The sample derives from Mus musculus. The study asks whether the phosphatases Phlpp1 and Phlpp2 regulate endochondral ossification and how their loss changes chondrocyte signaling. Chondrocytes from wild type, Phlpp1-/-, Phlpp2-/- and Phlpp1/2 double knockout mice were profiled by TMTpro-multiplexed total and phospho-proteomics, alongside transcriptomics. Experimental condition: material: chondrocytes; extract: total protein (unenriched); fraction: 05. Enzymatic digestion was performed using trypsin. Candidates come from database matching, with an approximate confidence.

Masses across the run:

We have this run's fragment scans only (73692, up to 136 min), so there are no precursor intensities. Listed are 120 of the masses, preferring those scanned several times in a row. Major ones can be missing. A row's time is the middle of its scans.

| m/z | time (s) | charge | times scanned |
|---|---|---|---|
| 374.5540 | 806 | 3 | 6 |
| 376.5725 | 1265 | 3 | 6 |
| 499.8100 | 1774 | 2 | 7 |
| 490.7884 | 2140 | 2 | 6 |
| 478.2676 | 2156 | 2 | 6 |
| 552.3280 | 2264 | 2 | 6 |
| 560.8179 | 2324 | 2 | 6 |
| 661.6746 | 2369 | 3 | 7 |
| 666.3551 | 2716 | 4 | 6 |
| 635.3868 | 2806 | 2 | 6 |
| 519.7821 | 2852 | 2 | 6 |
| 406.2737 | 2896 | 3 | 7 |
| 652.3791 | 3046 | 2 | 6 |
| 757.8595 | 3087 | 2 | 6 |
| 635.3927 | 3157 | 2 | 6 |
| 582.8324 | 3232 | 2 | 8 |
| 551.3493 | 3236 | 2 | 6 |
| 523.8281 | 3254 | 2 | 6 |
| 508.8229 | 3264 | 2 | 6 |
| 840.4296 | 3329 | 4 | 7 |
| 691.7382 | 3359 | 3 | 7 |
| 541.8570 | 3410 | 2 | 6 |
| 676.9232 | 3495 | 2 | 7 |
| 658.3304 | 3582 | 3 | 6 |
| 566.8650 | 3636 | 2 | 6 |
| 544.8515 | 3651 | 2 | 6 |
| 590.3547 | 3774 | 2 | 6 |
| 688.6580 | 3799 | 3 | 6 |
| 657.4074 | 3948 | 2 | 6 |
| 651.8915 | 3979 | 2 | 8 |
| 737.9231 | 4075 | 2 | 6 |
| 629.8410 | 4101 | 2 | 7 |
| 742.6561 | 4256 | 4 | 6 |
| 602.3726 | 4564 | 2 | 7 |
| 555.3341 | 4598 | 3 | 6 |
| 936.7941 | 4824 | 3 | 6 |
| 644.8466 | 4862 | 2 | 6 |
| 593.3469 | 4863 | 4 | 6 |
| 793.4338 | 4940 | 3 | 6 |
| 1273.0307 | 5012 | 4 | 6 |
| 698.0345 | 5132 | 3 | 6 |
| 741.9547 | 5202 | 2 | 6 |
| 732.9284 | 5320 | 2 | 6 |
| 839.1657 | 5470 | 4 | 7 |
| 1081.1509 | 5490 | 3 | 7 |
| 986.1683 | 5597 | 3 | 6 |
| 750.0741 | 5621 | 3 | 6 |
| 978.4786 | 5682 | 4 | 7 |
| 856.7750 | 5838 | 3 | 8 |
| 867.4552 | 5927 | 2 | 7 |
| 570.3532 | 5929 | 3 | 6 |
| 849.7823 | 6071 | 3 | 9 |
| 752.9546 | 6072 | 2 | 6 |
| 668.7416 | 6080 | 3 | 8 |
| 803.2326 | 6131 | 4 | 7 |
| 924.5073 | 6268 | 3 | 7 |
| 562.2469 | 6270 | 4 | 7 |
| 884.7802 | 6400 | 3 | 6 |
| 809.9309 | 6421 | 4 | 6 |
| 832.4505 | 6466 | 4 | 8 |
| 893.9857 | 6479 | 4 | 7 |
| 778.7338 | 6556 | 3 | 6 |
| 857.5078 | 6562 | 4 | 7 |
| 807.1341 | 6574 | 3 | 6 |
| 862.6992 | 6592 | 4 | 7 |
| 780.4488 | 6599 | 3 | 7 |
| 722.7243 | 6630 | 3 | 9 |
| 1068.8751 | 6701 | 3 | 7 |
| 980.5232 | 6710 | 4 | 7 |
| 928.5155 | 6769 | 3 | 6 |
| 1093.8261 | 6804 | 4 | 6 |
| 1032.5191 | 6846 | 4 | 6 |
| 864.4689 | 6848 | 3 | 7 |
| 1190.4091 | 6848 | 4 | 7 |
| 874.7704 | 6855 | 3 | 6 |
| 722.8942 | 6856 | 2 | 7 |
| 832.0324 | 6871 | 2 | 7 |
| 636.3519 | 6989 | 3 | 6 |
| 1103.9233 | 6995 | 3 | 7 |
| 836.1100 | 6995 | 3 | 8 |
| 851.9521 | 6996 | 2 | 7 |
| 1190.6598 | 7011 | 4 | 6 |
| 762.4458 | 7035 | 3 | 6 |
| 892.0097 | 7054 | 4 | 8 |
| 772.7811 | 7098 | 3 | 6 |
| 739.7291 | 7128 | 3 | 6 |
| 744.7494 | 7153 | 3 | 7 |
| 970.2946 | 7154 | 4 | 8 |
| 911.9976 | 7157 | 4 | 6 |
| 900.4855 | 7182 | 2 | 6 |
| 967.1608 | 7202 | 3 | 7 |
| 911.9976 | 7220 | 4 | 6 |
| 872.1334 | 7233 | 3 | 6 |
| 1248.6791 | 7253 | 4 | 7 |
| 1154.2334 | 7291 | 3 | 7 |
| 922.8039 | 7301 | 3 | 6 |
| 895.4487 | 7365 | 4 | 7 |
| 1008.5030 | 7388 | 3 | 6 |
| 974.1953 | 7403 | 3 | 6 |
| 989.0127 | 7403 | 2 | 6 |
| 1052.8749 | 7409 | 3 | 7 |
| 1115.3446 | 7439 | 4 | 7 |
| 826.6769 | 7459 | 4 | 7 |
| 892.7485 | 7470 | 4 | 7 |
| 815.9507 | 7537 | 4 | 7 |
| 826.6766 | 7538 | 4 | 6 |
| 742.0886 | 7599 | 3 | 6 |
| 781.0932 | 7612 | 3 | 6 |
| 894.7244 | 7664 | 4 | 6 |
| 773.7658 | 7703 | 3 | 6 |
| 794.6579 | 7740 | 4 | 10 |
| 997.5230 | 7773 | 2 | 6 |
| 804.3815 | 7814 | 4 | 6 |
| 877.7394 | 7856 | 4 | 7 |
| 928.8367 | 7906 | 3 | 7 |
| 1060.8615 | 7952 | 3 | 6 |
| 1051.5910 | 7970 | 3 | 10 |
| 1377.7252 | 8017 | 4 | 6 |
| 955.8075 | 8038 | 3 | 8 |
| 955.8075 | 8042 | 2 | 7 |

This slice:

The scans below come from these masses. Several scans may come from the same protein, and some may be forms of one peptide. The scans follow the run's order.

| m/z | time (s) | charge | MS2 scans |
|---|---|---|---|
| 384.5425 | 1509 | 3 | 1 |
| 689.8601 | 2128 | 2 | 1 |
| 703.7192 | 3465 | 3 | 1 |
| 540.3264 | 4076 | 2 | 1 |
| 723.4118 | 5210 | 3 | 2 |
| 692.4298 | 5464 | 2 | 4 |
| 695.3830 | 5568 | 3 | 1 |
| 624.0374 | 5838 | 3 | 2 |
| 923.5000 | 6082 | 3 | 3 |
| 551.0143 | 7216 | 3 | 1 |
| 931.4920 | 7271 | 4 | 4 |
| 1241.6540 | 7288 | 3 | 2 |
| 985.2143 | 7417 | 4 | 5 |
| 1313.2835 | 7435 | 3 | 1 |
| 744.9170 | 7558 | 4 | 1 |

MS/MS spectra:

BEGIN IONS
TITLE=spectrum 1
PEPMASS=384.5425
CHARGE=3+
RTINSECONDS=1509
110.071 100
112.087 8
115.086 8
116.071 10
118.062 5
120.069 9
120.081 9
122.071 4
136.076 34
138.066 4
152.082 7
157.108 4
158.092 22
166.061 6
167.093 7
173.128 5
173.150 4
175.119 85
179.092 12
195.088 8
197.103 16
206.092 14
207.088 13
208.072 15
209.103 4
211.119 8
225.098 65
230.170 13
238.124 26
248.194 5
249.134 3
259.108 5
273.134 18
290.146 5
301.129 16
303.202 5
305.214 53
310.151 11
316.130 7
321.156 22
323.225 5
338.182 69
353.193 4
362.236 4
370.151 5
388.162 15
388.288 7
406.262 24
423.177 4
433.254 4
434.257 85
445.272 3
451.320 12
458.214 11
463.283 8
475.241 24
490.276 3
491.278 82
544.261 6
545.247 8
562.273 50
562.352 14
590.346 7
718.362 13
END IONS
Top candidate: [+304.2071]-EGVSHYR
Confidence in the match: firm
Peak assignments:
| m/z | ion |
|---|---|
| 110.07 | imm. H |
| 112.09 | imm. R-NH3 |
| 136.08 | imm. Y |
| 157.11 | y1-H2O |
| 158.09 | y1-NH3 |
| 175.12 | y1 |
| 197.10 | int(SH-CO) |
| 207.09 | int(SH-H2O) |
| 225.10 | int(SH) |
| 238.12 | y3++ |
| 273.13 | int(HY-CO) |
| 301.13 | int(HY) |
| 305.21 | whole tag |
| 321.16 | y2-NH3 |
| 338.18 | y2 |
| 370.15 | int(SHY-H2O) |
| 388.16 | int(SHY) |
| 406.26 | a1 |
| 434.26 | b1 |
| 458.21 | y3-NH3 |
| 463.28 | a2 |
| 475.24 | y3 |
| 491.28 | b2 |
| 544.26 | y4-H2O |
| 545.25 | y4-NH3 |
| 562.27 | y4 |
| 562.35 | a3 |
| 590.35 | b3 |
| 718.36 | y6 |

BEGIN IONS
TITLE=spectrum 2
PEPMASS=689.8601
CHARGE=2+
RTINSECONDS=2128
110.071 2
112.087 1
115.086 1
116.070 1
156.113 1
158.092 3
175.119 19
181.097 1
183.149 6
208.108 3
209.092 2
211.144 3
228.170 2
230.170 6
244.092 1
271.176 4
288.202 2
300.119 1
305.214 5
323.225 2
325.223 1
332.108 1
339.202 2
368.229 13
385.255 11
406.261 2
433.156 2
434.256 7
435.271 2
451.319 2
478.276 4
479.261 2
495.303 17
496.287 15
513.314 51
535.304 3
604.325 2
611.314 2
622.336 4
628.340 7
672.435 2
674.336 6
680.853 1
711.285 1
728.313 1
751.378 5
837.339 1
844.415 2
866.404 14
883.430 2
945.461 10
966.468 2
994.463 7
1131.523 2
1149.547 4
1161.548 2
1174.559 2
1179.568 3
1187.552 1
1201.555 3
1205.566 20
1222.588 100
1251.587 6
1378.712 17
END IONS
Top candidate: [+304.2071]-ETSEDQPIR
Confidence in the match: firm
Peak assignments:
| m/z | ion |
|---|---|
| 112.09 | imm. R-NH3 |
| 158.09 | y1-NH3 |
| 175.12 | y1 |
| 183.15 | int(PI-CO) |
| 211.14 | int(PI) |
| 244.09 | int(DQ) |
| 271.18 | y2-NH3 |
| 288.20 | y2 |
| 305.21 | whole tag |
| 332.11 | int(SED) |
| 339.20 | int(QPI) |
| 368.23 | y3-NH3 |
| 385.26 | y3 |
| 406.26 | a1 |
| 433.16 | int(TSED) |
| 434.26 | b1 |
| 495.30 | y4-H2O |
| 496.29 | y4-NH3 |
| 513.31 | y4 |
| 535.30 | b2 |
| 604.33 | b3-H2O |
| 611.31 | y5-NH3 |
| 622.34 | b3 |
| 628.34 | y5 |
| 680.85 | precursor-H2O++ |
| 751.38 | b4 |
| 844.42 | y7 |
| 866.40 | b5 |
| 945.46 | y8 |
| 966.47 | a6 |
| 994.46 | b6 |
| 1378.71 | precursor |

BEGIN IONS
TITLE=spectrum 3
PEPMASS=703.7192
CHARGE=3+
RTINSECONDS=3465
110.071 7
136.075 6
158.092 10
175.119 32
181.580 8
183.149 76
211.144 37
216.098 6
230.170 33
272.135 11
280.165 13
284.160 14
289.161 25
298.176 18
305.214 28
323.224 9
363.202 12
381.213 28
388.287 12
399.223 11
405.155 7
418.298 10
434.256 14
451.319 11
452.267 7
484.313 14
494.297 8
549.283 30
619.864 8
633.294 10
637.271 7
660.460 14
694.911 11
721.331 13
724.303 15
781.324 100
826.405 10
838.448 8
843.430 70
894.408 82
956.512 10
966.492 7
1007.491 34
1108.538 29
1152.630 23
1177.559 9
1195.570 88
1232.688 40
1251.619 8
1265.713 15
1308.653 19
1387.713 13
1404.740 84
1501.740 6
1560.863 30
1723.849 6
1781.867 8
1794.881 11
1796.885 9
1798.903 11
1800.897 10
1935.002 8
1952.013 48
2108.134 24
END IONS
Top candidate: [+304.2071]-EN[+0.9840]GDK[+304.2071]IPITNENR
Confidence in the match: firm
Peak assignments:
| m/z | ion |
|---|---|
| 158.09 | y1-NH3 |
| 175.12 | y1 |
| 272.14 | y2-NH3 |
| 289.16 | y2 |
| 305.21 | whole tag |
| 434.26 | b1 |
| 549.28 | b2 |
| 633.29 | y5 |
| 694.91 | y9++ |
| 721.33 | b4 |
| 826.41 | y7-NH3 |
| 838.45 | y12++ |
| 843.43 | y7 |
| 956.51 | y8 |
| 1560.86 | y11 |

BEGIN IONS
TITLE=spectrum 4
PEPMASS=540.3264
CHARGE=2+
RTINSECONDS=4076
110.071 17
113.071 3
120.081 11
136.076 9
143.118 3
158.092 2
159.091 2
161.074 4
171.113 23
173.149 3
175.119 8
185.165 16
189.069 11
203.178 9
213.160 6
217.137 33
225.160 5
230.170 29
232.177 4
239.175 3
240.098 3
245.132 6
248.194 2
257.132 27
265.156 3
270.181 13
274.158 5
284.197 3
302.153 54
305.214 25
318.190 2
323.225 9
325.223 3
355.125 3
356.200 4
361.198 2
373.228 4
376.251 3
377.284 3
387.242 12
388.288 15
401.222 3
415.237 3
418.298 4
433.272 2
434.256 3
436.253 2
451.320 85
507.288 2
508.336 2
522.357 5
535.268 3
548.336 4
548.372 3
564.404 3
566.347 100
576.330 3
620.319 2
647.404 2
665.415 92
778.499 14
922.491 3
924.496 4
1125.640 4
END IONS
Top candidate: LGMIVDK[+304.2071]
Confidence in the match: good
Peak assignments:
| m/z | ion |
|---|---|
| 143.12 | a2 |
| 161.07 | int(GM-CO) |
| 171.11 | b2 |
| 185.17 | int(IV-CO) |
| 189.07 | int(GM) |
| 213.16 | int(IV) |
| 217.14 | int(MI-CO) |
| 245.13 | int(MI) |
| 274.16 | a3 |
| 302.15 | b3 |
| 305.21 | whole tag |
| 387.24 | a4 |
| 401.22 | int(GMIV) |
| 415.24 | b4 |
| 451.32 | y1 |
| 548.34 | y2-H2O |
| 566.35 | y2 |
| 647.40 | y3-H2O |
| 665.42 | y3 |
| 778.50 | y4 |

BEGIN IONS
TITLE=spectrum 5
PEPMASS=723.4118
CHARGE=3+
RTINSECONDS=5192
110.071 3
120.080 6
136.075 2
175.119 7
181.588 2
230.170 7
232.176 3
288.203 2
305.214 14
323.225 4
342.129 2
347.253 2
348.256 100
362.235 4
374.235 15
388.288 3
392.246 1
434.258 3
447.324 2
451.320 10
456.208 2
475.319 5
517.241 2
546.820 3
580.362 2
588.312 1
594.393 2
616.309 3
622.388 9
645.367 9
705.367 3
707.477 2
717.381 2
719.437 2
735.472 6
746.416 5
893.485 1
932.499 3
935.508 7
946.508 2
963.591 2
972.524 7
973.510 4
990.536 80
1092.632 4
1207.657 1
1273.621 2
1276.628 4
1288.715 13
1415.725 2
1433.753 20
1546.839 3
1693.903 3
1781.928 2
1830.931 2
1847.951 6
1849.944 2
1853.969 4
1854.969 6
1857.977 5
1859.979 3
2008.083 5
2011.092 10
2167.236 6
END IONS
Top candidate: [+304.2071]-GLFLPEDENLREK[+304.2071]
Confidence in the match: firm
Peak assignments:
| m/z | ion |
|---|---|
| 120.08 | imm. F |
| 305.21 | whole tag |
| 362.24 | b1 |
| 447.32 | a2 |
| 451.32 | y1 |
| 475.32 | b2 |
| 546.82 | y6++ |
| 580.36 | y2 |
| 594.39 | a3 |
| 622.39 | b3 |
| 707.48 | a4 |
| 717.38 | y9++ |
| 719.44 | y3-NH3 |
| 735.47 | b4 |
| 963.59 | y5 |
| 1092.63 | y6 |
| 1207.66 | y7 |
| 1415.73 | b10-NH3 |
| 1433.75 | y9 |
| 1546.84 | y10 |
| 1693.90 | y11 |

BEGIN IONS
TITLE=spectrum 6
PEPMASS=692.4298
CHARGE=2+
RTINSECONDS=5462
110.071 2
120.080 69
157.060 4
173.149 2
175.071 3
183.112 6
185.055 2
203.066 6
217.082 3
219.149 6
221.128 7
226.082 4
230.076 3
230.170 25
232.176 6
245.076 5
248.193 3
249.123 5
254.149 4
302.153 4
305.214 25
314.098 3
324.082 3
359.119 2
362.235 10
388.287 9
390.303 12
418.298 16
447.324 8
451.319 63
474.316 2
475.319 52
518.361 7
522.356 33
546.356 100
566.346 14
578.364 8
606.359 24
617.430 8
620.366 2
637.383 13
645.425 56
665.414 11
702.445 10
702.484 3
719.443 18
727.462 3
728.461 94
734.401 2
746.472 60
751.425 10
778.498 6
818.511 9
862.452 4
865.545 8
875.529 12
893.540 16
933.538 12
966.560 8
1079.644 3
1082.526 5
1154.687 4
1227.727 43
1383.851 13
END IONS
Relative to scan 4, this peptide measures about 304.21 Da heavier. Shared peaks include scan 4's y1, y2, y3 and y4. Shifted by that mass: scan 4's b2 to 475.32, b3 to 606.36, b4 to 719.44.
Top candidate: [+304.2071]-LGMIVDK[+304.2071]
Confidence in the match: firm
Peak assignments:
| m/z | ion |
|---|---|
| 302.15 | int(GMI) |
| 305.21 | whole tag |
| 390.30 | a1 |
| 418.30 | b1 |
| 447.32 | a2 |
| 451.32 | y1 |
| 475.32 | b2 |
| 566.35 | y2 |
| 578.36 | a3 |
| 606.36 | b3 |
| 665.41 | y3 |
| 719.44 | b4 |
| 778.50 | y4 |
| 818.51 | b5 |
| 933.54 | b6 |
| 966.56 | y6 |
| 1383.85 | precursor |
Looks chimeric with: [+304.2071]-GLAVTFVSDENDAK[+304.2071] (3+), giving y2 522.36, b3 546.36, y3 637.38, b4 645.43, b5 746.47, y4 751.43, b6 893.54, b8 1079.64, y7 1082.53

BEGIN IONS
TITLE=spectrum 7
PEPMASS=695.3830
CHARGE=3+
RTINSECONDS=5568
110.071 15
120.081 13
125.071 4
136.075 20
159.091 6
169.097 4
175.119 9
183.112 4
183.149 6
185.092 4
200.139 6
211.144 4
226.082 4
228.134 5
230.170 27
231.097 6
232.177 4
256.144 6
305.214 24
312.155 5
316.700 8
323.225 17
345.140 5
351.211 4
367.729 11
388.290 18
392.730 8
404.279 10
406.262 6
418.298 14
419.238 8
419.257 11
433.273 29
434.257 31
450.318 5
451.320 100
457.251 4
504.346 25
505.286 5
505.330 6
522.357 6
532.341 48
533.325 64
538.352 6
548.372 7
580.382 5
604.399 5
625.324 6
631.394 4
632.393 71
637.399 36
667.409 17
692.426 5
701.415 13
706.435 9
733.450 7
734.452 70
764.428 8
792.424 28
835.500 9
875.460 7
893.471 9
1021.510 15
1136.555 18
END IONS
Top candidate: [+304.2071]-EVVC[+57.0215]TENLTPWK[+304.2071]
Confidence in the match: firm
Peak assignments:
| m/z | ion |
|---|---|
| 159.09 | imm. W |
| 200.14 | int(NL-CO) |
| 228.13 | int(NL) |
| 231.10 | int(TE) |
| 305.21 | whole tag |
| 345.14 | int(TEN) |
| 367.73 | y3++ |
| 406.26 | a1 |
| 434.26 | b1 |
| 451.32 | y1 |
| 505.33 | a2 |
| 533.33 | b2 |
| 604.40 | a3 |
| 632.39 | b3 |
| 637.40 | y2 |
| 734.45 | y3 |
| 764.43 | a4 |
| 792.42 | b4 |
| 835.50 | y4 |
| 875.46 | b5-H2O |
| 893.47 | b5 |
| 1136.56 | b7 |

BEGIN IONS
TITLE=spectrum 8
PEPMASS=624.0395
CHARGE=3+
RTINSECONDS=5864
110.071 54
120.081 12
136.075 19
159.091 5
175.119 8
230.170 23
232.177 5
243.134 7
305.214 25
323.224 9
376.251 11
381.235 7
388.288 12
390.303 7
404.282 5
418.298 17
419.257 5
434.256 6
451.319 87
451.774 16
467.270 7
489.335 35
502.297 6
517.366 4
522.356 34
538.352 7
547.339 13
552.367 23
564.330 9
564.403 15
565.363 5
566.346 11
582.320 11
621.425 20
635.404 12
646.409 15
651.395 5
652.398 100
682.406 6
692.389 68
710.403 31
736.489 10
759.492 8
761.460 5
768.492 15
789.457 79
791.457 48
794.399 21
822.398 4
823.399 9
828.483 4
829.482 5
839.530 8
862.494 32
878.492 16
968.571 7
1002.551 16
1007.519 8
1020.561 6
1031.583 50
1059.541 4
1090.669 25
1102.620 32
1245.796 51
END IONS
Top candidate: [+304.2071]-AIYHLEAFVAK[+304.2071]
Confidence in the match: firm
Peak assignments:
| m/z | ion |
|---|---|
| 110.07 | imm. H |
| 120.08 | imm. F |
| 136.08 | imm. Y |
| 243.13 | int(LE) |
| 305.21 | whole tag |
| 376.25 | b1 |
| 451.32 | y1 |
| 451.77 | b5++ |
| 489.34 | b2 |
| 522.36 | y2 |
| 621.43 | y3 |
| 652.40 | b3 |
| 710.40 | b10++ |
| 761.46 | a4 |
| 768.49 | y4 |
| 789.46 | b4 |
| 839.53 | y5 |
| 968.57 | y6 |
| 1031.58 | b6 |
| 1102.62 | b7 |
Looks chimeric with: [+304.2071]-STAQVAASLLATK[+304.2071] (3+), giving y2 552.37, b3 564.33, b4 692.39, y4 736.49, b5 791.46, b6 862.49, b8 1020.56

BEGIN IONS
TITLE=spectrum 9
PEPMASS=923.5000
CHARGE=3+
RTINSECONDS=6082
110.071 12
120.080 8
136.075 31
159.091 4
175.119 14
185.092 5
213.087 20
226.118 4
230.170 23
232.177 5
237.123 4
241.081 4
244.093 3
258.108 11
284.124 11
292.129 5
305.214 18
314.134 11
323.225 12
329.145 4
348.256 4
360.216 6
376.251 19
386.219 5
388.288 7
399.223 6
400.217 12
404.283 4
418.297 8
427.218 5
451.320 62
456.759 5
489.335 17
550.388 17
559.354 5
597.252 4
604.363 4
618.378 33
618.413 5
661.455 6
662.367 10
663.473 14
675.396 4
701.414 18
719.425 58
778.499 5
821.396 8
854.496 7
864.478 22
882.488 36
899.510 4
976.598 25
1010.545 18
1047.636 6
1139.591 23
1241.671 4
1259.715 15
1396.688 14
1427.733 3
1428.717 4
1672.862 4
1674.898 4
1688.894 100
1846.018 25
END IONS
Top candidate: [+304.2071]-AIETYQEAADLPDAPTDLVK[+304.2071]
Confidence in the match: firm
Peak assignments:
| m/z | ion |
|---|---|
| 136.08 | imm. Y |
| 185.09 | int(PD-CO) |
| 213.09 | int(PD) |
| 258.11 | int(QE) |
| 284.12 | int(PDA) |
| 292.13 | int(YQ) |
| 305.21 | whole tag |
| 314.13 | int(PTD) |
| 329.15 | int(QEA) |
| 348.26 | a1 |
| 376.25 | b1 |
| 427.22 | int(PTDL) |
| 451.32 | y1 |
| 489.34 | b2 |
| 550.39 | y2 |
| 597.25 | int(PDAPTD) |
| 618.38 | b3 |
| 663.47 | y3 |
| 701.41 | b4-H2O |
| 719.43 | b4 |
| 778.50 | y4 |
| 854.50 | a5 |
| 864.48 | b5-H2O |
| 882.49 | b5 |
| 976.60 | y6 |
| 1010.55 | b6 |
| 1047.64 | y7 |
| 1139.59 | b7 |
| 1259.72 | y9 |
| 1396.69 | b10 |

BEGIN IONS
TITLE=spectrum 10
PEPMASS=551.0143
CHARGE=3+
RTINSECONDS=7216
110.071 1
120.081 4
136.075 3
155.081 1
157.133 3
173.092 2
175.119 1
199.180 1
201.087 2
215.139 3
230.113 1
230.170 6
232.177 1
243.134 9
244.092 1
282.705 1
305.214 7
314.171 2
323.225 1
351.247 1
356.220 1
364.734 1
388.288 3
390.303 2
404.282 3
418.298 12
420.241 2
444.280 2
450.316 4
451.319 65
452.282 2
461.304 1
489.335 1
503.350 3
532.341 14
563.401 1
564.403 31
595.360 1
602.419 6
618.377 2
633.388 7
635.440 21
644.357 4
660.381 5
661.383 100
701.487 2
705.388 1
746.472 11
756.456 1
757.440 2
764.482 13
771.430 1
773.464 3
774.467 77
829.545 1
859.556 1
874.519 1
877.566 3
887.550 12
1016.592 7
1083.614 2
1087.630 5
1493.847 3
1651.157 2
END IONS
Top candidate: [+304.2071]-LNELLEAIK[+304.2071]
Confidence in the match: firm
Peak assignments:
| m/z | ion |
|---|---|
| 173.09 | int(EA-CO) |
| 201.09 | int(EA) |
| 215.14 | int(EL-CO) |
| 243.13 | int(EL) |
| 244.09 | int(NE) |
| 282.71 | y2++ |
| 305.21 | whole tag |
| 314.17 | int(LEA) |
| 356.22 | int(ELL) |
| 390.30 | a1 |
| 418.30 | b1 |
| 451.32 | y1 |
| 532.34 | b2 |
| 564.40 | y2 |
| 633.39 | a3 |
| 635.44 | y3 |
| 644.36 | b3-NH3 |
| 661.38 | b3 |
| 746.47 | y4-H2O |
| 756.46 | b4-H2O |
| 757.44 | b4-NH3 |
| 764.48 | y4 |
| 774.47 | b4 |
| 859.56 | y5-H2O |
| 877.57 | y5 |
| 887.55 | b5 |
| 1016.59 | b6 |
| 1087.63 | b7 |

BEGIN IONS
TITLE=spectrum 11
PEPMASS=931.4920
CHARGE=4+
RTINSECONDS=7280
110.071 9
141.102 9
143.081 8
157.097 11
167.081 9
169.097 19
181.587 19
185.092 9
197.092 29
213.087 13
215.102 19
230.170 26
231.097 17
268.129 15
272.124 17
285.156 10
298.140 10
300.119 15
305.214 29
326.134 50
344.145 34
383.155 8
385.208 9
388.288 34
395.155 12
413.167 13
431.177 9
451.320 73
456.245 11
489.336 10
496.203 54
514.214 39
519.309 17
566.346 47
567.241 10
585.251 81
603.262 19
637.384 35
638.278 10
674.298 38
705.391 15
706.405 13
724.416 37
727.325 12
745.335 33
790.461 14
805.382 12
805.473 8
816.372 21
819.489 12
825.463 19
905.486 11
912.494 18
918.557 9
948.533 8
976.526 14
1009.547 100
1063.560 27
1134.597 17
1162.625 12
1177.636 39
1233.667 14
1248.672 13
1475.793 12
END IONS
Top candidate: [+42.0106]-ATESTAAAAIAAELVSADK[+304.2071]IEDAPAPSTSADK[+304.2071]
Confidence in the match: firm
Peak assignments:
| m/z | ion |
|---|---|
| 141.10 | int(AP-CO) |
| 143.08 | int(AA) |
| 157.10 | int(PS-CO) |
| 167.08 | int(PS-H2O) |
| 169.10 | int(AP) |
| 185.09 | int(PS) |
| 197.09 | b2-H2O |
| 213.09 | int(TE-H2O) |
| 215.10 | b2 |
| 231.10 | int(TE) |
| 272.12 | int(AAE) |
| 285.16 | int(AAAA) |
| 305.21 | whole tag |
| 326.13 | b3-H2O |
| 344.15 | b3 |
| 385.21 | int(IAAE) |
| 413.17 | b4-H2O |
| 431.18 | b4 |
| 451.32 | y1 |
| 514.21 | b5-H2O |
| 566.35 | y2 |
| 585.25 | b6-H2O |
| 603.26 | b6 |
| 637.38 | y3 |
| 674.30 | b7 |
| 706.41 | y4-H2O |
| 724.42 | y4 |
| 727.33 | b8-H2O |
| 745.34 | b8 |
| 790.46 | int(DK[+304.2071]IE) |
| 816.37 | b9 |
| 825.46 | y5 |
| 912.49 | y6 |
| 1009.55 | y7 |
| 1063.56 | y8-NH3 |
| 1177.64 | y9 |
| 1248.67 | y10 |

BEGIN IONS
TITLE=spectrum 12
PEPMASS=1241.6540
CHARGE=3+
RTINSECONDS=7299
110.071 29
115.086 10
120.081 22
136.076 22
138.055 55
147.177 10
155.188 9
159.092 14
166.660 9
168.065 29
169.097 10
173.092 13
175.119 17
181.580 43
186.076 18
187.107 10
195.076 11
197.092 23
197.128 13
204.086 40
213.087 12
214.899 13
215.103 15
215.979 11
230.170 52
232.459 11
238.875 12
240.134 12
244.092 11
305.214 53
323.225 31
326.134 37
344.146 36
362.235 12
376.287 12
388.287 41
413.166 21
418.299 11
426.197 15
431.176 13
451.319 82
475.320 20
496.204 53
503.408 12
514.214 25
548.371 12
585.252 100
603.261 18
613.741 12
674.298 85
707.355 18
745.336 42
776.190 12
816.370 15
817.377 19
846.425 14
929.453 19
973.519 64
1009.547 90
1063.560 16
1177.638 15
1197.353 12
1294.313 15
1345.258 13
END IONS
Same neutral mass as scan 11, at another charge and at about the same time. The peaks in common include scan 11's b4, b6, b7, b8, b9, y1, y7 and y9.
Top candidate: [+42.0106]-ATESTAAAAIAAELVSADK[+304.2071]IEDAPAPSTSADK[+304.2071]
Confidence in the match: good
Peak assignments:
| m/z | ion |
|---|---|
| 169.10 | int(AP) |
| 173.09 | int(TA) |
| 187.11 | a2 |
| 197.09 | b2-H2O |
| 215.10 | b2 |
| 240.13 | int(APA) |
| 305.21 | whole tag |
| 326.13 | b3-H2O |
| 344.15 | b3 |
| 413.17 | b4-H2O |
| 431.18 | b4 |
| 451.32 | y1 |
| 514.21 | b5-H2O |
| 585.25 | b6-H2O |
| 603.26 | b6 |
| 674.30 | b7 |
| 745.34 | b8 |
| 816.37 | b9 |
| 929.45 | b10 |
| 1009.55 | y7 |
| 1063.56 | y8-NH3 |
| 1177.64 | y9 |

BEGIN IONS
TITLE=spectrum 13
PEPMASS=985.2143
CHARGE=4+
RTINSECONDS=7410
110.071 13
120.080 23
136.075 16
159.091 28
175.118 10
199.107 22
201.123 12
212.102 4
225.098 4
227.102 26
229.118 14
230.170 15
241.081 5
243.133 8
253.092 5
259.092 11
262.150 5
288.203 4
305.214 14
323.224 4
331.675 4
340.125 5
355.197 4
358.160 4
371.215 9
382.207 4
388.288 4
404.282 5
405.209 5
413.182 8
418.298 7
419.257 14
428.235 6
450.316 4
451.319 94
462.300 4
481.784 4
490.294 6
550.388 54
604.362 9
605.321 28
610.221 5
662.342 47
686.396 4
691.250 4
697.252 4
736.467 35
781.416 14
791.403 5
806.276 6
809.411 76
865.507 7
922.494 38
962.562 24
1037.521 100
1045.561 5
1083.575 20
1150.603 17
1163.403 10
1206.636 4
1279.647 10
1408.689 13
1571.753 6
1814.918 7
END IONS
Top candidate: [+304.2071]-NADGFIDLEEYIGDMYSHDGNADEPEWVK[+304.2071]
Confidence in the match: firm
Peak assignments:
| m/z | ion |
|---|---|
| 110.07 | imm. H |
| 120.08 | imm. F |
| 136.08 | imm. Y |
| 159.09 | imm. W |
| 199.11 | int(EP-CO) |
| 201.12 | int(ID-CO) |
| 225.10 | int(SH) |
| 227.10 | int(EP) |
| 229.12 | int(ID) |
| 241.08 | int(EE-H2O) |
| 243.13 | int(LE) |
| 253.09 | int(HD) |
| 259.09 | int(EE) |
| 305.21 | whole tag |
| 340.13 | int(SHD) |
| 358.16 | int(DLE) |
| 413.18 | int(PEW) |
| 419.26 | b1 |
| 451.32 | y1 |
| 462.30 | a2 |
| 481.78 | y5++ |
| 490.29 | b2 |
| 550.39 | y2 |
| 605.32 | b3 |
| 662.34 | b4 |
| 736.47 | y3 |
| 781.42 | a5 |
| 791.40 | b5-H2O |
| 809.41 | b5 |
| 865.51 | y4 |
| 922.49 | b6 |
| 962.56 | y5 |
| 1037.52 | b7 |
| 1150.60 | b8 |
| 1206.64 | y7 |
| 1279.65 | b9 |
| 1408.69 | b10 |
| 1571.75 | b11 |

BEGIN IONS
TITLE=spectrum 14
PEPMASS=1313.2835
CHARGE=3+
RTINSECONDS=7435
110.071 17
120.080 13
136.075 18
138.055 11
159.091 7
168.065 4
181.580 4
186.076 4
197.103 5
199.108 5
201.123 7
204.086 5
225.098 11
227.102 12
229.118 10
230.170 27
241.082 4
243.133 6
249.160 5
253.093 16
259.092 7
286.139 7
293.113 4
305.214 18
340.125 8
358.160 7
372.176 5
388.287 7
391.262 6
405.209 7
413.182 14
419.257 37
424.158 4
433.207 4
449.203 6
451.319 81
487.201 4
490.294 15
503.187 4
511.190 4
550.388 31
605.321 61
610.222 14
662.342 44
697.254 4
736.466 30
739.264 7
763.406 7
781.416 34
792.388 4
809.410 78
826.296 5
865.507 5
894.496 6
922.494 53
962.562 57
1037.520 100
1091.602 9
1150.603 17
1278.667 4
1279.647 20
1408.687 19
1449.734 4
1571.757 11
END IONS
Same neutral mass as scan 13, at another charge and at about the same time. Recurring here: that scan's b9, b10, b11, y1, y2, y3, y4 and y5.
Top candidate: [+304.2071]-NADGFIDLEEYIGDMYSHDGNADEPEWVK[+304.2071]
Confidence in the match: firm
Peak assignments:
| m/z | ion |
|---|---|
| 110.07 | imm. H |
| 120.08 | imm. F |
| 136.08 | imm. Y |
| 159.09 | imm. W |
| 197.10 | int(SH-CO) |
| 199.11 | int(EP-CO) |
| 201.12 | int(ID-CO) |
| 225.10 | int(SH) |
| 227.10 | int(EP) |
| 229.12 | int(ID) |
| 241.08 | int(EE-H2O) |
| 243.13 | int(LE) |
| 253.09 | int(HD) |
| 259.09 | int(EE) |
| 286.14 | int(IGD) |
| 293.11 | int(EY) |
| 305.21 | whole tag |
| 340.13 | int(SHD) |
| 358.16 | int(DLE) |
| 372.18 | int(LEE) |
| 391.26 | a1 |
| 413.18 | int(PEW) |
| 419.26 | b1 |
| 424.16 | int(HDGN) |
| 433.21 | int(DGFI) |
| 449.20 | int(YIGD) |
| 451.32 | y1 |
| 487.20 | int(DLEE) |
| 490.29 | b2 |
| 503.19 | int(YSHD) |
| 550.39 | y2 |
| 605.32 | b3 |
| 662.34 | b4 |
| 736.47 | y3 |
| 781.42 | a5 |
| 792.39 | b5-NH3 |
| 809.41 | b5 |
| 865.51 | y4 |
| 894.50 | a6 |
| 922.49 | b6 |
| 962.56 | y5 |
| 1037.52 | b7 |
| 1091.60 | y6 |
| 1150.60 | b8 |
| 1279.65 | b9 |
| 1408.69 | b10 |
| 1571.76 | b11 |

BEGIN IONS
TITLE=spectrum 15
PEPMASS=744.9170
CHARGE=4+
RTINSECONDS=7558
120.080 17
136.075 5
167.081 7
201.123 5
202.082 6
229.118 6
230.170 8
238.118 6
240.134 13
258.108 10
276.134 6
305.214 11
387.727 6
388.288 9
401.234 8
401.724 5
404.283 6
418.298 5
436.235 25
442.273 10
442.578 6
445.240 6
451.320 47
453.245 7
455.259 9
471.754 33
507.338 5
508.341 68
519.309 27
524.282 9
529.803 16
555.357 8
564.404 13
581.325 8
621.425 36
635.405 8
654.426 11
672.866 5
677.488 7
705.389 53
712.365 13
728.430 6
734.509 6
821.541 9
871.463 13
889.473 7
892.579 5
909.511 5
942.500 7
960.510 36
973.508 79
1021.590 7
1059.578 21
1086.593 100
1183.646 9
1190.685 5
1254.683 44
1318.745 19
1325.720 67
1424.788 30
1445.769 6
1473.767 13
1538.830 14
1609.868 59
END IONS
Top candidate: [+304.2071]-HLVM[+15.9949]GDIPAAVNAFQEAASLLGK[+304.2071]
Confidence in the match: firm
Peak assignments:
| m/z | ion |
|---|---|
| 120.08 | imm. F |
| 201.12 | int(SL) |
| 229.12 | int(DI) |
| 240.13 | int(PAA) |
| 258.11 | int(QE) |
| 276.13 | int(FQ) |
| 305.21 | whole tag |
| 401.23 | b4++ |
| 442.27 | b1 |
| 451.32 | y1 |
| 453.25 | int(PAAVN) |
| 508.34 | y2 |
| 524.28 | int(PAAVNA) |
| 555.36 | b2 |
| 621.43 | y3 |
| 654.43 | b3 |
| 734.51 | y4 |
| 821.54 | y5 |
| 892.58 | y6 |
| 909.51 | b6-CH4SO |
| 973.51 | b6 |
| 1086.59 | b7 |
| 1183.65 | b8 |
| 1190.69 | b9-CH4SO |
| 1254.68 | b9 |
| 1325.72 | b10 |
| 1424.79 | b11 |
| 1538.83 | b12 |
| 1609.87 | b13 |

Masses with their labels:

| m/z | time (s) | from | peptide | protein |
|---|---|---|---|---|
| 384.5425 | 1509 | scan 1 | [+304.2071]-EGVSHYR | Pigt |
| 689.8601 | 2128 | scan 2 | [+304.2071]-ETSEDQPIR | Nasp |
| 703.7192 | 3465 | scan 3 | [+304.2071]-EN[+0.9840]GDK[+304.2071]IPITNENR | Ube3a |
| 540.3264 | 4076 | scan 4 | LGMIVDK[+304.2071] | a variant or close relative of Calu |
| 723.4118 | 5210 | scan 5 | [+304.2071]-GLFLPEDENLREK[+304.2071] | Asph |
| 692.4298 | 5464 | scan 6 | [+304.2071]-LGMIVDK[+304.2071] | a variant or close relative of Calu |
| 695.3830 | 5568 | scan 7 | [+304.2071]-EVVC[+57.0215]TENLTPWK[+304.2071] | Pigt |
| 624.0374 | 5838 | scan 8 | [+304.2071]-AIYHLEAFVAK[+304.2071] | Rfc3 |
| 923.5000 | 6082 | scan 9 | [+304.2071]-AIETYQEAADLPDAPTDLVK[+304.2071] | Asph |
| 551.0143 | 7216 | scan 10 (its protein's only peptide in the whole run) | [+304.2071]-LNELLEAIK[+304.2071] | Asap1 (rests on one peptide) |
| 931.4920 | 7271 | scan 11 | [+42.0106]-ATESTAAAAIAAELVSADK[+304.2071]IEDAPAPSTSADK[+304.2071] | Nasp |
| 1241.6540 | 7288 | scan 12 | [+42.0106]-ATESTAAAAIAAELVSADK[+304.2071]IEDAPAPSTSADK[+304.2071] | Nasp |
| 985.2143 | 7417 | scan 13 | [+304.2071]-NADGFIDLEEYIGDMYSHDGNADEPEWVK[+304.2071] | Calu |
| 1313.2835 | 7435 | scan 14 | [+304.2071]-NADGFIDLEEYIGDMYSHDGNADEPEWVK[+304.2071] | Calu |
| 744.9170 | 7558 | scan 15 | [+304.2071]-HLVM[+15.9949]GDIPAAVNAFQEAASLLGK[+304.2071] | Nasp |

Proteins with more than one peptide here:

- Scans 1 and 7: 2 peptides of GPI-anchor transamidase component PIGT (Pigt, Q8BXQ2). These scans cover residues 65-71 and 183-194 of its 582 residues.
- Scans 2, 11, 12 and 15: 3 peptides of Nuclear autoantigenic sperm protein (Nasp, Q99MD9). These scans cover residues 2-33, 53-75 and 272-280 of its 773 residues.
- Scans 4, 6, 13 and 14: 2 peptides of Calumenin (Calu, O35887) or of its close relatives.
- Scans 5 and 9: 2 peptides of Aspartyl/asparaginyl beta-hydroxylase (Asph, Q8BSY0). These scans cover residues 384-403 and 593-605 of its 741 residues.